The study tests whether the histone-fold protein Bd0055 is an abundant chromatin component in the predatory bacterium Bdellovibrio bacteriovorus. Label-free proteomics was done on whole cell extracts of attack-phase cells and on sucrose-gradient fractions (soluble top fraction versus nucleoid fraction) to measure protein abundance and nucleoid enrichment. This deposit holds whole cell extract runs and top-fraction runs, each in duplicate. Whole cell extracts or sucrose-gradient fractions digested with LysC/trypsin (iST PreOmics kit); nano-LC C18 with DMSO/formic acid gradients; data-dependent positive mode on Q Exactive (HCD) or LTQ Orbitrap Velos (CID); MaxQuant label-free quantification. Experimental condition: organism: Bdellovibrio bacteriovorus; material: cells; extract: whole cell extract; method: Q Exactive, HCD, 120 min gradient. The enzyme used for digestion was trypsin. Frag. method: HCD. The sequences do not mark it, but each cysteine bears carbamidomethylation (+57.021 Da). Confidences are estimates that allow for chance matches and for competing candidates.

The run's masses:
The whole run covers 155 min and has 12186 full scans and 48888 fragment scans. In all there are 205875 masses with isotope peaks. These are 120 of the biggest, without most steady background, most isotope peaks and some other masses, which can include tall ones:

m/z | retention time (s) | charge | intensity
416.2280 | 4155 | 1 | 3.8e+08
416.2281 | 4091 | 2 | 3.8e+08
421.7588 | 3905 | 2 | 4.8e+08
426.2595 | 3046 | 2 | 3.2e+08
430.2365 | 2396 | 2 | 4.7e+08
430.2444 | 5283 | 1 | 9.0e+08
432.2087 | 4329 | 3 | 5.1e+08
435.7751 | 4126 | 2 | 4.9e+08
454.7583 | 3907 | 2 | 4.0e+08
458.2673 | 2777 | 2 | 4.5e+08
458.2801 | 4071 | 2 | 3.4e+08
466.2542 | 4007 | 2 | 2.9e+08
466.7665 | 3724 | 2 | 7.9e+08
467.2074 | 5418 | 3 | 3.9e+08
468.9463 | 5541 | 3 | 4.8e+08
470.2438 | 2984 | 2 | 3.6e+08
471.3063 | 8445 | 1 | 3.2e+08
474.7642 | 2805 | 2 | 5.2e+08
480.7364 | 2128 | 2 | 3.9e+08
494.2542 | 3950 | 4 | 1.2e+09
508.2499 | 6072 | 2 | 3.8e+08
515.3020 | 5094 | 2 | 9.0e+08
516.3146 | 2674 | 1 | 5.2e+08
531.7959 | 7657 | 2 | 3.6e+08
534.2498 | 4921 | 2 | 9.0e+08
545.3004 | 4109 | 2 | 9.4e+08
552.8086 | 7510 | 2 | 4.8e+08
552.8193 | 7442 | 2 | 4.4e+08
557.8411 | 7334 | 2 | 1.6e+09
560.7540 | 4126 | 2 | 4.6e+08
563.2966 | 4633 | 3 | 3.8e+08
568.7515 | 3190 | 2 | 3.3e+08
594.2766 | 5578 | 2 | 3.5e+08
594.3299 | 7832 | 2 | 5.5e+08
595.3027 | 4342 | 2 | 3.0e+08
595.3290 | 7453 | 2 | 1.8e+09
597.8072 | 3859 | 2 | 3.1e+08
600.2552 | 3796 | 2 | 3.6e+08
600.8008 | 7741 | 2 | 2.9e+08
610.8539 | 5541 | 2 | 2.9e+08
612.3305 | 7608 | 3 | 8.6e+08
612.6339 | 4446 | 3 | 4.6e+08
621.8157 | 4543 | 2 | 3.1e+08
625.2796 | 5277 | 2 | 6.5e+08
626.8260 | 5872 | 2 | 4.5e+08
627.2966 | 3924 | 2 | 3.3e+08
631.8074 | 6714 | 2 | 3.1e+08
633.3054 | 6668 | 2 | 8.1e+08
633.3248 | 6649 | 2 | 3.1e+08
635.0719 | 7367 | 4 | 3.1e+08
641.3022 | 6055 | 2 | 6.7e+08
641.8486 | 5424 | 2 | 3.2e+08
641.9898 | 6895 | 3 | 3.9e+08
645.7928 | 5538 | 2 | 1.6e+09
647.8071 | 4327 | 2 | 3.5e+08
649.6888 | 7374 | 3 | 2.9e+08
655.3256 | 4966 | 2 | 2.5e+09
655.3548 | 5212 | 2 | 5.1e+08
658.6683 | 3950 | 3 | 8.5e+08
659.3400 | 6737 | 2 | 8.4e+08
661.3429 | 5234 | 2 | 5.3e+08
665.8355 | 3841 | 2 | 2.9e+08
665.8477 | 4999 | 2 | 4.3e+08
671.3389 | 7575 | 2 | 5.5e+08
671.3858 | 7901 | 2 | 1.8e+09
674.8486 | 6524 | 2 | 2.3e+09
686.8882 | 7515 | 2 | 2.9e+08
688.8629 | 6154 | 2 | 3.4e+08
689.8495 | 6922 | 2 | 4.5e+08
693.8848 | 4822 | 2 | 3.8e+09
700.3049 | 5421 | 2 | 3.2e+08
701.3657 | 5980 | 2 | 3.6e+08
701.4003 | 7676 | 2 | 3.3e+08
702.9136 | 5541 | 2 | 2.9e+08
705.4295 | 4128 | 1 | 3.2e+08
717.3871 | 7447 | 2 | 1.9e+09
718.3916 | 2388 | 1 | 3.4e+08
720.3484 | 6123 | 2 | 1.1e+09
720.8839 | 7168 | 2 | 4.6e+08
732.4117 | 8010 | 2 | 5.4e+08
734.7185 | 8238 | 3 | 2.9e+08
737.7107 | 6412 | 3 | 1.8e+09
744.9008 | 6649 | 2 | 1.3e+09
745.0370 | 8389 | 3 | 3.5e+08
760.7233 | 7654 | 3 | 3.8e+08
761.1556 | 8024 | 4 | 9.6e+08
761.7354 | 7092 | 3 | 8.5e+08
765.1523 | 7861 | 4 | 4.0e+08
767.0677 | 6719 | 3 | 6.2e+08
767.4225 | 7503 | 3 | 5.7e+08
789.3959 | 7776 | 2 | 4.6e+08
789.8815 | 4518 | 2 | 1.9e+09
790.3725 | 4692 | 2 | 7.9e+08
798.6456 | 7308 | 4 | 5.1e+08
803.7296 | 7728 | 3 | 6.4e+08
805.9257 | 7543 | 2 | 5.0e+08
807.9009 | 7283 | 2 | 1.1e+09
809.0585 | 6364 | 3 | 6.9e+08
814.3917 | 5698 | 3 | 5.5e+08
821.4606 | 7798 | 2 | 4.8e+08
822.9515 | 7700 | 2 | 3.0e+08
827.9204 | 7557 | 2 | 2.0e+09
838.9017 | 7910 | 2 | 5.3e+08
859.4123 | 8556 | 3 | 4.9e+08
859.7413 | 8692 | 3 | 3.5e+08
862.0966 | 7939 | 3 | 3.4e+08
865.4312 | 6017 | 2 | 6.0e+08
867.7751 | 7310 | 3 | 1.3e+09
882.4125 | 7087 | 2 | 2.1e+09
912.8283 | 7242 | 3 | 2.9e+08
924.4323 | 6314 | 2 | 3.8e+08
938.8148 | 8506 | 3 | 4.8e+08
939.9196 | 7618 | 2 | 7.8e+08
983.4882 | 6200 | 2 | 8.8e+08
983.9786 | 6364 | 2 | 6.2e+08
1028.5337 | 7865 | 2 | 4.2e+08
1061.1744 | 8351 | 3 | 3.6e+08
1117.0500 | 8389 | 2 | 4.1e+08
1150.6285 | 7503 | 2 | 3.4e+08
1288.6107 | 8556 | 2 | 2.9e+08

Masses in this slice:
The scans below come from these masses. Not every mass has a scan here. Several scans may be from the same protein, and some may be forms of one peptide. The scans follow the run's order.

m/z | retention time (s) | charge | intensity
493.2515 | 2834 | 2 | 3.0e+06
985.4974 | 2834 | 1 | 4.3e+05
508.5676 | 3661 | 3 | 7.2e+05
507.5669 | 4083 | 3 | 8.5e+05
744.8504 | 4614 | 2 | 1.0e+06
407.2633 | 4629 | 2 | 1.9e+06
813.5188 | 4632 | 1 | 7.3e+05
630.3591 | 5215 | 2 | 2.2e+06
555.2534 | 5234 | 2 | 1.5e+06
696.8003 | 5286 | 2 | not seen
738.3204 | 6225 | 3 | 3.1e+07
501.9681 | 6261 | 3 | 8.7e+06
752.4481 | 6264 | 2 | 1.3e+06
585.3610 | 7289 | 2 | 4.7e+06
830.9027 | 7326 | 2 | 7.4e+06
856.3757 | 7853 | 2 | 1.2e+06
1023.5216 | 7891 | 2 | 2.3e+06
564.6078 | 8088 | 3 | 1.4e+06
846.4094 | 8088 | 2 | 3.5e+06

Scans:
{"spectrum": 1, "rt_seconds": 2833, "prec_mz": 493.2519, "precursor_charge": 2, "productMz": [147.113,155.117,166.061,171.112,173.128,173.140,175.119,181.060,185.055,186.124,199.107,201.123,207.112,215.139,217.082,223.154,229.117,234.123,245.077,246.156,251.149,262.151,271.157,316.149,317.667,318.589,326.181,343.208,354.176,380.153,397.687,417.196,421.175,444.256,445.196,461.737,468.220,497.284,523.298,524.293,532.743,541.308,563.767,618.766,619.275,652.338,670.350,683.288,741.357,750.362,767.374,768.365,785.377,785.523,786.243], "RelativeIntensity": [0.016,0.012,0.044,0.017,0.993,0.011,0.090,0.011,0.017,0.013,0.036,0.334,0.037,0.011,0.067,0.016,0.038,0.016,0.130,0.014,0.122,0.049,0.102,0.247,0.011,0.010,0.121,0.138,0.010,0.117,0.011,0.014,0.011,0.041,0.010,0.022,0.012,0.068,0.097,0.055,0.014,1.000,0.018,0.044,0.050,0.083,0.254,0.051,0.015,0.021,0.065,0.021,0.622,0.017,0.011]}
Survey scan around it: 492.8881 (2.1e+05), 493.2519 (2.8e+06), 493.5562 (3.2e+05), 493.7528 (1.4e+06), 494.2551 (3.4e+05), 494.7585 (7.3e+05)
Proposed peptide: SLDEPTPAR 99%
From: Membrane protein containing HD superfamily hydrolase domain (Bd1486, Q6MMY4)
Labelled peaks: 171.112 int(PT-CO), 173.128 a2, 175.119 y1, 199.107 int(PT), 201.123 b2, 217.082 int(DE-CO), 229.117 int(LD), 245.077 int(DE), 246.156 y2, 262.151 y5-H2O²⁺, 271.157 y5²⁺, 316.149 b3, 326.181 y3-NH3, 343.208 y3, 417.196 a4, 444.256 y4, 445.196 b4, 523.298 y5-H2O, 541.308 y5, 652.338 y6-H2O, 670.350 y6, 767.374 y7-H2O, 785.377 y7

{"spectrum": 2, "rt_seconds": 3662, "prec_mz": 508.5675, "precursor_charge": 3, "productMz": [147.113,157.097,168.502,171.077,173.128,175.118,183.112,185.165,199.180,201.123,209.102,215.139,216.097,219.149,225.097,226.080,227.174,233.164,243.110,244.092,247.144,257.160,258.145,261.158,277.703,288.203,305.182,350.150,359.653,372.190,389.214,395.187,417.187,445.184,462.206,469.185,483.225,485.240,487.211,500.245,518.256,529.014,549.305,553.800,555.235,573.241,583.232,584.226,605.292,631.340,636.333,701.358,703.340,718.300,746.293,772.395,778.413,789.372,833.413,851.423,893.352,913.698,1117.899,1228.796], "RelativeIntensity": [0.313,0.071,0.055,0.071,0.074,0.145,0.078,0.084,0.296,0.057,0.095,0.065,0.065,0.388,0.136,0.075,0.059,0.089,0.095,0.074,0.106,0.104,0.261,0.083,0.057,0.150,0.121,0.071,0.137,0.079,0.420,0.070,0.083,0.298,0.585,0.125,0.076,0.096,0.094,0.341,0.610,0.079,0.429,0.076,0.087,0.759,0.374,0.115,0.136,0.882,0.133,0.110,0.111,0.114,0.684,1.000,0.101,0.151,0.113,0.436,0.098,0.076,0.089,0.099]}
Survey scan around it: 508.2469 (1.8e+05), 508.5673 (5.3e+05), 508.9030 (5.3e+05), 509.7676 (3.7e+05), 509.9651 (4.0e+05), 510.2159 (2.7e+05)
Proposed peptide: MEHANYFIENQK 99%
From: Membrane protein containing HD superfamily hydrolase domain (Bd1486, Q6MMY4)
Labelled peaks: 147.113 y1, 257.160 y2-H2O, 258.145 y2-NH3, 372.190 y3-NH3, 389.214 y3, 469.185 b4, 500.245 y4-H2O, 518.256 y4, 555.235 a5, 583.232 b5, 631.340 y5, 718.300 a6, 746.293 b6, 778.413 y6, 893.352 b7

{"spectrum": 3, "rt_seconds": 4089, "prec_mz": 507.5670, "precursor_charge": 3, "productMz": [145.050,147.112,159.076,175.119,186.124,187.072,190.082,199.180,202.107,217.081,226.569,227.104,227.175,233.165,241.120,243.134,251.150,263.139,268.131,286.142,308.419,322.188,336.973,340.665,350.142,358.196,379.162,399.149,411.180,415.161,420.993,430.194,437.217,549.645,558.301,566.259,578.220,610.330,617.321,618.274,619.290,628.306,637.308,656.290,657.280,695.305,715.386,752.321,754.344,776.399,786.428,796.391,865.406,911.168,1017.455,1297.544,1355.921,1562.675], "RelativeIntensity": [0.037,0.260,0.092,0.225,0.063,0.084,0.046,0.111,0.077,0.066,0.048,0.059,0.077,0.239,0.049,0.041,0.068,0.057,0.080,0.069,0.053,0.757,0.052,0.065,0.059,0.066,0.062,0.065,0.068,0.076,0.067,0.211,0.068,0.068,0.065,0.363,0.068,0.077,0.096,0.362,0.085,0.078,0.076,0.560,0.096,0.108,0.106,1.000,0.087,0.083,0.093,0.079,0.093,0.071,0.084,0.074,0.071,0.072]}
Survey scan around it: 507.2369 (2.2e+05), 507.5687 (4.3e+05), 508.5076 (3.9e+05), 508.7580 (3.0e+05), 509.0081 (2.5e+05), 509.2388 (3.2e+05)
Proposed peptide: KEDGPEIGEEDFR 99%
From: Membrane protein containing HD superfamily hydrolase domain (Bd1486, Q6MMY4)
Labelled peaks: 159.076 int(GE-CO), 175.119 y1, 187.072 int(GE), 227.104 int(PE), 241.120 b2-NH3, 243.134 int(EI), 322.188 y2, 399.149 int(EDGP), 430.194 b4, 437.217 y3, 566.259 y4, 656.290 b6, 695.305 y5, 752.321 y6, 865.406 y7

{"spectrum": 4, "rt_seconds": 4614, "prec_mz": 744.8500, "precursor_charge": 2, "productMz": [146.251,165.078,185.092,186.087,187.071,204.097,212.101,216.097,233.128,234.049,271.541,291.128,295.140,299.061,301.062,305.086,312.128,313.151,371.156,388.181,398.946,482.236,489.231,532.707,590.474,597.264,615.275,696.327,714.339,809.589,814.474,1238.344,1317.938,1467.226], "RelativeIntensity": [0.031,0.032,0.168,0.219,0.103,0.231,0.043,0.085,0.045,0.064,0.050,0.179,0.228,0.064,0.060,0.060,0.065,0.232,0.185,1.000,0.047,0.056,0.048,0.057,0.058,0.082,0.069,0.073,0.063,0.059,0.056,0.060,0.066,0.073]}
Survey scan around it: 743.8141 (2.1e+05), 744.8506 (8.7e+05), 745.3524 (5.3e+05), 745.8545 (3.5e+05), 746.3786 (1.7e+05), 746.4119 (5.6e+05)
Proposed peptide: SAGGGLGDVGQTTPSQG 90%
From: Membrane protein containing HD superfamily hydrolase domain (Bd1486, Q6MMY4)
Labelled peaks: 185.092 int(PS), 186.087 y2-H2O, 187.071 y2-NH3, 204.097 y2, 216.097 b3, 291.128 y3, 295.140 int(PSQ-H2O), 312.128 b5-H2O, 313.151 int(PSQ), 371.156 y4-NH3, 388.181 y4, 482.236 b7-H2O, 489.231 y5, 597.264 b8-H2O, 615.275 b8, 696.327 b9-H2O, 714.339 b9

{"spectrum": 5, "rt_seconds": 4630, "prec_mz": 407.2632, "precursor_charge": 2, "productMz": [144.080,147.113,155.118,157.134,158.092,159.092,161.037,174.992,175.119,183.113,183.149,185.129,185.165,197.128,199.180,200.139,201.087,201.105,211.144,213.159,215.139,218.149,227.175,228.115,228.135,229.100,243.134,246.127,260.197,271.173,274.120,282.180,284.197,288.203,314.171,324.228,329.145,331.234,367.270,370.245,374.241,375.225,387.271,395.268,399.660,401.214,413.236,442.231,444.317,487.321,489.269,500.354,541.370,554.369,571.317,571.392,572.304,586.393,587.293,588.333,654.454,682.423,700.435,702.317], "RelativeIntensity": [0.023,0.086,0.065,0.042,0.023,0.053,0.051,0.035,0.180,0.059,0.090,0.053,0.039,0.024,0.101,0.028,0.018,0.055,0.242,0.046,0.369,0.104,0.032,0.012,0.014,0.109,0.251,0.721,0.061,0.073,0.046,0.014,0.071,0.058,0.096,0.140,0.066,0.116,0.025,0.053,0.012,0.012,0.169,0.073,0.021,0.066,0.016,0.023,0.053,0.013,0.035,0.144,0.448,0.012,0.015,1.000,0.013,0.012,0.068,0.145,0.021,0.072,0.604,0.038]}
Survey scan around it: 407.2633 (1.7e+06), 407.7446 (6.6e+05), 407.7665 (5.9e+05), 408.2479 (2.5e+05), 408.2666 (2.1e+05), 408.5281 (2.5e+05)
Proposed peptide: IEAIVIR 99%
From: Membrane protein containing HD superfamily hydrolase domain (Bd1486, Q6MMY4)
Labelled peaks: 157.134 int(AI-CO), 158.092 y1-NH3, 175.119 y1, 185.129 int(AI), 185.165 int(IV-CO), 201.087 int(EA), 213.159 int(IV), 215.139 a2, 243.134 b2, 271.173 y2-NH3, 284.197 int(AIV), 288.203 y2, 314.171 b3, 370.245 y3-NH3, 387.271 y3, 413.236 int(EAIV), 500.354 y4, 554.369 y5-NH3, 571.392 y5, 682.423 y6-H2O, 700.435 y6

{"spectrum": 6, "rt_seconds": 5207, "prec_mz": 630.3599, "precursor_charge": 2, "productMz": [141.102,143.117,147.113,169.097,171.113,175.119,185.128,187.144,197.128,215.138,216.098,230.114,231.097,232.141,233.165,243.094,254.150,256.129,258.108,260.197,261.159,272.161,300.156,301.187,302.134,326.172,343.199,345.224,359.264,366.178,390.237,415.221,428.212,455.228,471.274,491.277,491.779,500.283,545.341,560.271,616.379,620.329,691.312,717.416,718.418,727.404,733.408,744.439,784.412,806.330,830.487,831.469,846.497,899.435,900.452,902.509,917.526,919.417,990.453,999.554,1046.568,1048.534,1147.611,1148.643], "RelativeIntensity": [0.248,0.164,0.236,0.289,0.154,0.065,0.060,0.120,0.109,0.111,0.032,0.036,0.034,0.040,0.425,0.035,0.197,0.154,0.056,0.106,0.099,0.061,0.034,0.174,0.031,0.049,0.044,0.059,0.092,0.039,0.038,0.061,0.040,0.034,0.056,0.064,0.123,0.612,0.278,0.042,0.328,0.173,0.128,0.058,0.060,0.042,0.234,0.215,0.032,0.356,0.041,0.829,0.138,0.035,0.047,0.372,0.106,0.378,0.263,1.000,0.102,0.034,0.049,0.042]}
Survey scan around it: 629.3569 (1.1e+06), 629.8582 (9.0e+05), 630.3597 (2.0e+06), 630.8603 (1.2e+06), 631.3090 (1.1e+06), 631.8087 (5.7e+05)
Proposed peptide: FIPASQATVLGR 99%
From: Membrane protein containing HD superfamily hydrolase domain (Bd1486, Q6MMY4)
Labelled peaks: 141.102 int(PA-CO), 143.117 int(LG-CO), 169.097 int(PA), 171.113 int(LG), 175.119 y1, 216.098 int(SQ), 232.141 y2, 233.165 a2, 256.129 int(PAS), 261.159 b2, 345.224 y3, 455.228 int(PASQA), 491.277 y10-H2O²⁺, 500.283 y10²⁺, 545.341 y5, 616.379 y6, 727.404 y7-NH3, 744.439 y7, 831.469 y8, 902.509 y9, 999.554 y10
Further peaks fit a co-eluting peptide: GTLALDMSGDGPK (2+), giving 147.113 y1, 272.161 b3, 301.187 y3, 343.199 b4, 560.271 y6, 691.312 y7, 806.330 y8, 919.417 y9, 990.453 y10

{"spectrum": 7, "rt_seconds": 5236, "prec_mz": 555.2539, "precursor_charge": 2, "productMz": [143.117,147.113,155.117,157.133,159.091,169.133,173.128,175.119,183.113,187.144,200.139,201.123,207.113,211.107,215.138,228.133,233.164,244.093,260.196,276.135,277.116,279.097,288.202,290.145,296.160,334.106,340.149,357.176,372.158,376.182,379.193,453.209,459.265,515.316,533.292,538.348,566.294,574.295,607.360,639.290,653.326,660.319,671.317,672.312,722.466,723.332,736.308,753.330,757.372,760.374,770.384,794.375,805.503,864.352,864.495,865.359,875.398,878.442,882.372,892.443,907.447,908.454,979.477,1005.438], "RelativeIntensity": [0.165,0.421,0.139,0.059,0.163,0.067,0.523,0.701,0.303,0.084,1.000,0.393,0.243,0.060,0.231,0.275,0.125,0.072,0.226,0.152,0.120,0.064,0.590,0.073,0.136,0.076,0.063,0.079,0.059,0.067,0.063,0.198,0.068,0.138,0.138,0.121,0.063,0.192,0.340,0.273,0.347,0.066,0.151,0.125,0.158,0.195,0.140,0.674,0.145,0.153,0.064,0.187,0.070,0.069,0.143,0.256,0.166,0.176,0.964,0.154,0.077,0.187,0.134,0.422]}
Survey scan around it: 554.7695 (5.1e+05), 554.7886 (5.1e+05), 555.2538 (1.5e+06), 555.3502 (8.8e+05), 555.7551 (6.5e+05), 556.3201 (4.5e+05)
Proposed peptide: NLENWYDR 99%
From: Membrane protein containing HD superfamily hydrolase domain (Bd1486, Q6MMY4)
Labelled peaks: 159.091 immonium W, 175.119 y1, 200.139 a2, 211.107 b2-NH3, 228.133 b2, 290.145 y2, 340.149 b3-NH3, 357.176 b3, 453.209 y3, 639.290 y4, 736.308 y5-NH3, 753.330 y5, 882.372 y6

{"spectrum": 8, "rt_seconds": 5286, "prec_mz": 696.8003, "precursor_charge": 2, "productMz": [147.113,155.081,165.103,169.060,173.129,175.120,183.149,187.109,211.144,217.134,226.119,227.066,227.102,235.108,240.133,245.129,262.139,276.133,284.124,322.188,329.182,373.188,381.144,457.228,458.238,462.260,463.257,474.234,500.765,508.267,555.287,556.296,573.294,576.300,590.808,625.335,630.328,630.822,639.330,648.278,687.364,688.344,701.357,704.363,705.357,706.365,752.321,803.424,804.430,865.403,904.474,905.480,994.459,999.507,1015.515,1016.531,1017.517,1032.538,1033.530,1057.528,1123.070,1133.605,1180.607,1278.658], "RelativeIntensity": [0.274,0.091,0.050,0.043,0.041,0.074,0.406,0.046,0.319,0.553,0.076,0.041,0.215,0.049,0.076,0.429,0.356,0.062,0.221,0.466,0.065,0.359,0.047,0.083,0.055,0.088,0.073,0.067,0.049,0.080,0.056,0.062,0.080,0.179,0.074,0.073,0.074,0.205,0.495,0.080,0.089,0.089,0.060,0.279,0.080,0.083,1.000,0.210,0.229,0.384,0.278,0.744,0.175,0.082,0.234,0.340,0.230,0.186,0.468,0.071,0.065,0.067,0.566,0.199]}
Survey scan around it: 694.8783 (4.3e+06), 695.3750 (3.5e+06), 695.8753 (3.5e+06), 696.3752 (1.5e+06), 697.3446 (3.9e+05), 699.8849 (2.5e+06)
Against scan 3, this peptide measures about 128.09 Da lighter. Recurring here: scan 3's y1, y2, y6 and y7.
Proposed peptide: EDGPEIGEEDFR 90%
From: Membrane protein containing HD superfamily hydrolase domain (Bd1486, Q6MMY4)
Labelled peaks: 175.120 y1, 227.066 b2-H2O, 322.188 y2, 381.144 b4-H2O, 752.321 y6, 865.403 y7, 994.459 y8
Further peaks fit a co-eluting peptide: IPFQTVQNSIDK (2+), giving 147.113 y1, 211.144 b2, 262.139 y2, 462.260 y4, 576.300 y5, 704.363 y6, 803.424 y7, 904.474 y8, 1015.515 b9, 1032.538 y9

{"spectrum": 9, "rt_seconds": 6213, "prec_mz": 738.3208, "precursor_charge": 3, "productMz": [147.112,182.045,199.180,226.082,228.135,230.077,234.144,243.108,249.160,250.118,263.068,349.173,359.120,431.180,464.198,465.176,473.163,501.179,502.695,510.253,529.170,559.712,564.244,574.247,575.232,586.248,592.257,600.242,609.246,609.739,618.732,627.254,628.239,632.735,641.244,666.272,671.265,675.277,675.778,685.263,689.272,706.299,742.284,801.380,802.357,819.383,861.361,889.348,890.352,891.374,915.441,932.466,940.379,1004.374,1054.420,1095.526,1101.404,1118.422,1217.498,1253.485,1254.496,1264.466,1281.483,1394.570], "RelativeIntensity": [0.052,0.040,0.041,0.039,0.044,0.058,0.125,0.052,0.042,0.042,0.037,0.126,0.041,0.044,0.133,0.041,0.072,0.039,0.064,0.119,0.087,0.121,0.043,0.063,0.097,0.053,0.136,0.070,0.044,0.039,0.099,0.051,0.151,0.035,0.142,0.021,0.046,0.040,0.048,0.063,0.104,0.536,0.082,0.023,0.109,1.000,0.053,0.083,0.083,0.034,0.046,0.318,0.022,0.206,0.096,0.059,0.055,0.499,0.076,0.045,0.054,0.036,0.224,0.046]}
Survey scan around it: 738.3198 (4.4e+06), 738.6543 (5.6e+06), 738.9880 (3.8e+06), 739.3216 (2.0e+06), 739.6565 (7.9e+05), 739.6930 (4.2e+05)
Proposed peptide: not identified

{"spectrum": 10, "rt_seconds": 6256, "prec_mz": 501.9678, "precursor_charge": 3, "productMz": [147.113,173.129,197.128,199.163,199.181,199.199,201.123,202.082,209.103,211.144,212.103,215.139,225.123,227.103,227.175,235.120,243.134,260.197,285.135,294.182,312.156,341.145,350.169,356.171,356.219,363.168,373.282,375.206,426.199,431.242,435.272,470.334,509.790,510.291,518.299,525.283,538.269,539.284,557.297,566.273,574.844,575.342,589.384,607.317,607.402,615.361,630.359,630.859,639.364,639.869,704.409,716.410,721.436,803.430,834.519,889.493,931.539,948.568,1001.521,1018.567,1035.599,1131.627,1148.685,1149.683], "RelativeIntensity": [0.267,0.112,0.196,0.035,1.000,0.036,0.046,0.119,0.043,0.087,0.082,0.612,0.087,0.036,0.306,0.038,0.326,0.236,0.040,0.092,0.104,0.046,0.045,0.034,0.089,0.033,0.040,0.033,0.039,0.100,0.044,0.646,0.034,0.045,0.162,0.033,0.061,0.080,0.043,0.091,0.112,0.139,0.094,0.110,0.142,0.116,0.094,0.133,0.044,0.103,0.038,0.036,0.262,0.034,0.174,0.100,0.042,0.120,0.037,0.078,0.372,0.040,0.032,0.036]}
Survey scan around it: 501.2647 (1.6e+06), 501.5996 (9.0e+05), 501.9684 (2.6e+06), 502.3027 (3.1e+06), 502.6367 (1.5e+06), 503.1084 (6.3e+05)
Proposed peptide: LLELSNLNHPLLK 99%
From: Membrane protein containing HD superfamily hydrolase domain (Bd1486, Q6MMY4)
Labelled peaks: 147.113 y1, 173.129 int(LS-CO), 199.181 a2, 201.123 int(LS), 202.082 int(SN), 211.144 int(PL), 215.139 int(LE-CO), 225.123 int(LE-H2O), 227.175 b2, 235.120 int(HP), 243.134 int(LE), 260.197 y2, 356.219 b3, 373.282 y3, 470.334 y4, 509.790 y9-NH3²⁺, 518.299 y9²⁺, 574.844 y10²⁺, 575.342 y10²⁺+i, 607.402 y5, 630.359 y11-H2O²⁺, 630.859 y11-NH3²⁺, 639.364 y11²⁺, 704.409 y6-NH3, 721.436 y6, 834.519 y7, 931.539 y8-NH3, 948.568 y8, 1018.567 y9-NH3, 1035.599 y9, 1131.627 b10, 1148.685 y10, 1149.683 y10+i
Further peaks fit a co-eluting peptide: NPEIFANTLAHFK (3+), giving 212.103 b2, 294.182 y2, 341.145 b3, 431.242 y3, 615.361 y5, 716.410 y6

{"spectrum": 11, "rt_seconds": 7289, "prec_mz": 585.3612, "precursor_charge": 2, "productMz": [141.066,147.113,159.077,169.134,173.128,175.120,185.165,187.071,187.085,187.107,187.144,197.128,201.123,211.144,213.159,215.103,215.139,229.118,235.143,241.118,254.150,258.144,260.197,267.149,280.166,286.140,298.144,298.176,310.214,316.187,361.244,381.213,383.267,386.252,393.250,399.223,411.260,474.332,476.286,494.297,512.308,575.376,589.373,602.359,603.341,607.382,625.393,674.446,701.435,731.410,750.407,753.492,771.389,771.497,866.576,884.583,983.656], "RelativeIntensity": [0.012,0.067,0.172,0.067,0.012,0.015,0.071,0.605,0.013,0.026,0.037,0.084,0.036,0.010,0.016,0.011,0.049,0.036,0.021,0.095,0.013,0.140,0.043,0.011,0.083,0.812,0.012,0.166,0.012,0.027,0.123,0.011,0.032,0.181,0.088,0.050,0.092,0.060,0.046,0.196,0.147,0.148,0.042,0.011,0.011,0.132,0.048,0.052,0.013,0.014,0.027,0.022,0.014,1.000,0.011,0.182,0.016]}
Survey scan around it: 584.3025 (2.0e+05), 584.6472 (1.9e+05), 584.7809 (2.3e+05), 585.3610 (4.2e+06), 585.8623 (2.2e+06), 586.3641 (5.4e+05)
Proposed peptide: DAVIPVTITIK 99%
From: Membrane protein containing HD superfamily hydrolase domain (Bd1486, Q6MMY4)
Labelled peaks: 147.113 y1, 159.077 a2, 169.134 int(PV-CO), 173.128 int(VT-CO), 185.165 int(VI-CO), 187.071 b2, 187.144 int(TI-CO), 197.128 int(PV), 201.123 int(VT), 211.144 int(IP), 213.159 int(VI), 215.139 int(TI), 258.144 a3, 260.197 y2, 280.166 int(PVT-H2O), 286.140 b3, 298.176 int(PVT), 310.214 int(VIP), 316.187 int(TIT), 361.244 y3, 381.213 b4-H2O, 386.252 y7²⁺, 399.223 b4, 411.260 int(IPVT), 474.332 y4, 512.308 int(PVTIT), 575.376 y5, 625.393 int(PVTITI), 674.446 y6, 753.492 y7-H2O, 771.497 y7, 866.576 y8-H2O, 884.583 y8, 983.656 y9

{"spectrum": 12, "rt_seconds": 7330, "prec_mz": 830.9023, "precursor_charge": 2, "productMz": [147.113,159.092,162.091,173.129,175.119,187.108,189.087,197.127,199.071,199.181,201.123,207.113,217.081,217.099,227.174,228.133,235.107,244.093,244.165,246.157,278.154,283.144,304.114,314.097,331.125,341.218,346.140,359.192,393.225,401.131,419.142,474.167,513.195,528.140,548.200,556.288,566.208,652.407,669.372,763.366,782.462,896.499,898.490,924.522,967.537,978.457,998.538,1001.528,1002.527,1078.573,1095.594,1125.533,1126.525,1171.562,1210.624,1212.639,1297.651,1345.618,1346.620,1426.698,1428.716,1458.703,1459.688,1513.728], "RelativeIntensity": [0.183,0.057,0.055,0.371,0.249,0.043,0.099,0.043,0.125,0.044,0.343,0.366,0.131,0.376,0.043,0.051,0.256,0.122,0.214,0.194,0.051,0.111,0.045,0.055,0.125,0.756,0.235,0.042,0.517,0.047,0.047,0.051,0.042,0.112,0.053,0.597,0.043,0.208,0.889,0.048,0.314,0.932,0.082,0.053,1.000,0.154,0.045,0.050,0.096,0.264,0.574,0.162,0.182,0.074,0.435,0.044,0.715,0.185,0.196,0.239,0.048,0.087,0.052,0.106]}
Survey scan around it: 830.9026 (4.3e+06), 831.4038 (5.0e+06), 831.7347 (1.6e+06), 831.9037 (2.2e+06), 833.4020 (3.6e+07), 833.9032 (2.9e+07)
Proposed peptide: FSESDQANILYFAR 70%; else FSESDQANLLYFAR 25%
From: Membrane protein containing HD superfamily hydrolase domain (Bd1486, Q6MMY4)
Labelled peaks for the leading candidate: 175.119 y1, 189.087 int(SE-CO), 199.071 int(SE-H2O), 199.181 int(IL-CO), 207.113 a2, 217.081 int(SE), 217.099 b2-H2O, 227.174 int(IL), 228.133 int(NI), 235.107 b2, 244.093 int(DQ), 246.157 y2, 304.114 int(SES), 331.125 int(SDQ), 341.218 int(NIL), 346.140 b3-H2O, 393.225 y3, 419.142 int(SESD), 548.200 b5-H2O, 556.288 y4, 566.208 b5, 669.372 y5, 782.462 y6, 896.499 y7, 967.537 y8, 1078.573 y9-NH3, 1095.594 y9, 1210.624 y10, 1297.651 y11, 1426.698 y12, 1513.728 y13

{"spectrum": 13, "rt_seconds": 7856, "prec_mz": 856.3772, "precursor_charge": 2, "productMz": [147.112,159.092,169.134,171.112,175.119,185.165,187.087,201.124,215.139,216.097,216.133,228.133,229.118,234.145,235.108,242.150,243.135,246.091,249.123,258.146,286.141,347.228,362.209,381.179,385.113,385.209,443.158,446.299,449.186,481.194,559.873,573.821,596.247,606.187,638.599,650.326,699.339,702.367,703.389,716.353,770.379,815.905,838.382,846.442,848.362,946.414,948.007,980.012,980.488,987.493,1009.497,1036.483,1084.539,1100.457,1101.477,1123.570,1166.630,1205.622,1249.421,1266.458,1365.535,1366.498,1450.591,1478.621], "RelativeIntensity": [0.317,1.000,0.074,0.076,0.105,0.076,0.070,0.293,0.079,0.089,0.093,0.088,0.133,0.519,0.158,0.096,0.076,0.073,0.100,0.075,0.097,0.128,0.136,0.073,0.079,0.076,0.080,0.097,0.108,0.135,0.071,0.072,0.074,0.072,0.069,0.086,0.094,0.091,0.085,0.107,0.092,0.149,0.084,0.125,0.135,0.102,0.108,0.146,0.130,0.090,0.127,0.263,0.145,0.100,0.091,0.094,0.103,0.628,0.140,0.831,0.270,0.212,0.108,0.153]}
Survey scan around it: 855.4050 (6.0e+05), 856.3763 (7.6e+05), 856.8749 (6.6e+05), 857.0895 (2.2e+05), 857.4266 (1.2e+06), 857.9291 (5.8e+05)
Proposed peptide: unidentified

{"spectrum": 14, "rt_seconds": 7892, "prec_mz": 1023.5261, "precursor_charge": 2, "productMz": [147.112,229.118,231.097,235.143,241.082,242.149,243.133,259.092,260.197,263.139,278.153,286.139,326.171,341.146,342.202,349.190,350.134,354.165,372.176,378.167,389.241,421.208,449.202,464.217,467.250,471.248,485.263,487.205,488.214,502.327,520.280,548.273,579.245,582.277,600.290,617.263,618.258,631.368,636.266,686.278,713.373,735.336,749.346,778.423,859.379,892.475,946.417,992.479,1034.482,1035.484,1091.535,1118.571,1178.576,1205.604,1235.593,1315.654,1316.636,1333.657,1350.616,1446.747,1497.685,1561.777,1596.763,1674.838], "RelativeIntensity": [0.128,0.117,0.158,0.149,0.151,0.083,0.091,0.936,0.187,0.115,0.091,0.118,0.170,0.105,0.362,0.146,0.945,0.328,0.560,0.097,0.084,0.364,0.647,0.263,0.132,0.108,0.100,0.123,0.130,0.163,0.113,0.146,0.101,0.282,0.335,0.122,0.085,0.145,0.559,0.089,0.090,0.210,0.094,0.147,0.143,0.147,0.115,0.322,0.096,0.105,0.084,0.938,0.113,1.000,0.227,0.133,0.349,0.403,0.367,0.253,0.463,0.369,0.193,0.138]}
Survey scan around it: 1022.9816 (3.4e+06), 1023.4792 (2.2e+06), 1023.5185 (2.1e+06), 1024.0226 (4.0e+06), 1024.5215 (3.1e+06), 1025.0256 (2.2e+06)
Proposed peptide: EEILDLQSPENFELELK 90%
From: Membrane protein containing HD superfamily hydrolase domain (Bd1486, Q6MMY4)
Labelled peaks: 147.112 y1, 229.118 int(LD), 231.097 a2, 241.082 b2-H2O, 242.149 int(LQ), 243.133 int(EI), 259.092 b2, 260.197 y2, 341.146 int(PEN), 342.202 int(ILD), 354.165 b3-H2O, 372.176 b3, 389.241 y3, 467.250 b4-H2O, 471.248 int(EILD), 485.263 b4, 488.214 int(PENF), 502.327 y4, 582.277 b5-H2O, 600.290 b5, 631.368 y5, 713.373 b6, 778.423 y6, 892.475 y7, 1118.571 y9, 1205.604 y10, 1315.654 y11-H2O, 1316.636 y11-NH3, 1333.657 y11, 1446.747 y12, 1561.777 y13, 1674.838 y14

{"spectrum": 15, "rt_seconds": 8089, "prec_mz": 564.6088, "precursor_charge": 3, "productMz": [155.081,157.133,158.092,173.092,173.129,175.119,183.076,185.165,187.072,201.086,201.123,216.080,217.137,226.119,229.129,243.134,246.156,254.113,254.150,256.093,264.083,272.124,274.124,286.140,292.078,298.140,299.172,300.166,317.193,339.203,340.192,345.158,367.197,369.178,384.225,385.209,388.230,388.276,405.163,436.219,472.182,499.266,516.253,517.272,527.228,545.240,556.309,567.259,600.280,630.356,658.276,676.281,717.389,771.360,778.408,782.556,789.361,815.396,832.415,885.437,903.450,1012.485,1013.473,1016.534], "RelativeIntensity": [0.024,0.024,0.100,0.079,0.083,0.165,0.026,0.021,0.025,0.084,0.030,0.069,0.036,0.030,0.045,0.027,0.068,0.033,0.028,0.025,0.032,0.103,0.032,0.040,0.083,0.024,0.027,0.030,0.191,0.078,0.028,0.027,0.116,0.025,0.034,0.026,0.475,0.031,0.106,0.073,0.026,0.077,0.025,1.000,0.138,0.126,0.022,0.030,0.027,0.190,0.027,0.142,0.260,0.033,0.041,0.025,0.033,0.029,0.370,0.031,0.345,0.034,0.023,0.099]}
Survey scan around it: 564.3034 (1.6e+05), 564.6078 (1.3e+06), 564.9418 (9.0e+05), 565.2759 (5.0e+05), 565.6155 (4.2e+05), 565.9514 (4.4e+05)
Proposed peptide: EAALCMLADSIEAAAR 99%
From: Membrane protein containing HD superfamily hydrolase domain (Bd1486, Q6MMY4)
Labelled peaks: 158.092 y1-NH3, 173.092 a2, 173.129 int(SI-CO), 175.119 y1, 183.076 b2-H2O, 187.072 int(AD), 201.086 b2, 201.123 int(SI), 229.129 y2-NH3, 243.134 int(IE), 246.156 y2, 254.113 b3-H2O, 264.083 int(CM-CO), 272.124 b3, 274.124 int(LC), 292.078 int(CM), 300.166 y3-NH3, 317.193 y3, 345.158 int(ALC), 367.197 b4-H2O, 385.209 b4, 388.230 y4, 405.163 int(LCM), 499.266 y5-H2O, 517.272 y5, 527.228 b5-H2O, 545.240 b5, 630.356 y6, 676.281 b6, 717.389 y7, 771.360 b7-H2O, 789.361 b7, 815.396 y8-NH3, 832.415 y8, 885.437 y9-H2O, 903.450 y9, 1016.534 y10

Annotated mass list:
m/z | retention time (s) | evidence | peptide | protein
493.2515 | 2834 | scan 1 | SLDEPTPAR | Membrane protein containing HD superfamily hydrolase domain (Q6MMY4)
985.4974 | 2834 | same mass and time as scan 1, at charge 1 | SLDEPTPAR | Membrane protein containing HD superfamily hydrolase domain (Q6MMY4)
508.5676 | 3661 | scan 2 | MEHANYFIENQK | Membrane protein containing HD superfamily hydrolase domain (Q6MMY4)
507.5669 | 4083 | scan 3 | KEDGPEIGEEDFR | Membrane protein containing HD superfamily hydrolase domain (Q6MMY4)
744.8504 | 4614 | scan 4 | SAGGGLGDVGQTTPSQG | Membrane protein containing HD superfamily hydrolase domain (Q6MMY4)
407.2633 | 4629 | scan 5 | IEAIVIR | Membrane protein containing HD superfamily hydrolase domain (Q6MMY4)
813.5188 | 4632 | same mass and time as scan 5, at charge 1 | IEAIVIR | Membrane protein containing HD superfamily hydrolase domain (Q6MMY4)
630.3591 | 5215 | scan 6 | FIPASQATVLGR | Membrane protein containing HD superfamily hydrolase domain (Q6MMY4)
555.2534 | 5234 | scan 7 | NLENWYDR | Membrane protein containing HD superfamily hydrolase domain (Q6MMY4)
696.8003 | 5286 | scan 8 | EDGPEIGEEDFR | Membrane protein containing HD superfamily hydrolase domain (Q6MMY4)
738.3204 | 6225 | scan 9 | no label | -
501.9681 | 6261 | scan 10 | LLELSNLNHPLLK | Membrane protein containing HD superfamily hydrolase domain (Q6MMY4)
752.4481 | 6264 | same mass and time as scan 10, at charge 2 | LLELSNLNHPLLK | Membrane protein containing HD superfamily hydrolase domain (Q6MMY4)
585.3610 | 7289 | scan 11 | DAVIPVTITIK | Membrane protein containing HD superfamily hydrolase domain (Q6MMY4)
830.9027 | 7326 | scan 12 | FSESDQANILYFAR (I or L uncertain) | Membrane protein containing HD superfamily hydrolase domain (Q6MMY4)
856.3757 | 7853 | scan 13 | no label | -
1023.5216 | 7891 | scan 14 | EEILDLQSPENFELELK | Membrane protein containing HD superfamily hydrolase domain (Q6MMY4)
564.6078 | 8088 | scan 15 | EAALCMLADSIEAAAR | Membrane protein containing HD superfamily hydrolase domain (Q6MMY4)
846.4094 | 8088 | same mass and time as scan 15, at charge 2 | EAALCMLADSIEAAAR | Membrane protein containing HD superfamily hydrolase domain (Q6MMY4)

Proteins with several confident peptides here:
- Scans 1, 2, 3, 4, 5, 6, 7, 8, 10, 11, 12, 14 and 15: 13 peptides of Membrane protein containing HD superfamily hydrolase domain (Bd1486, Q6MMY4). These scans cover residues 195-209, 218-229, 245-261, 267-280, 303-313, 558-570, 616-627, 690-702, 712-736 and 788-804 of its 804 residues.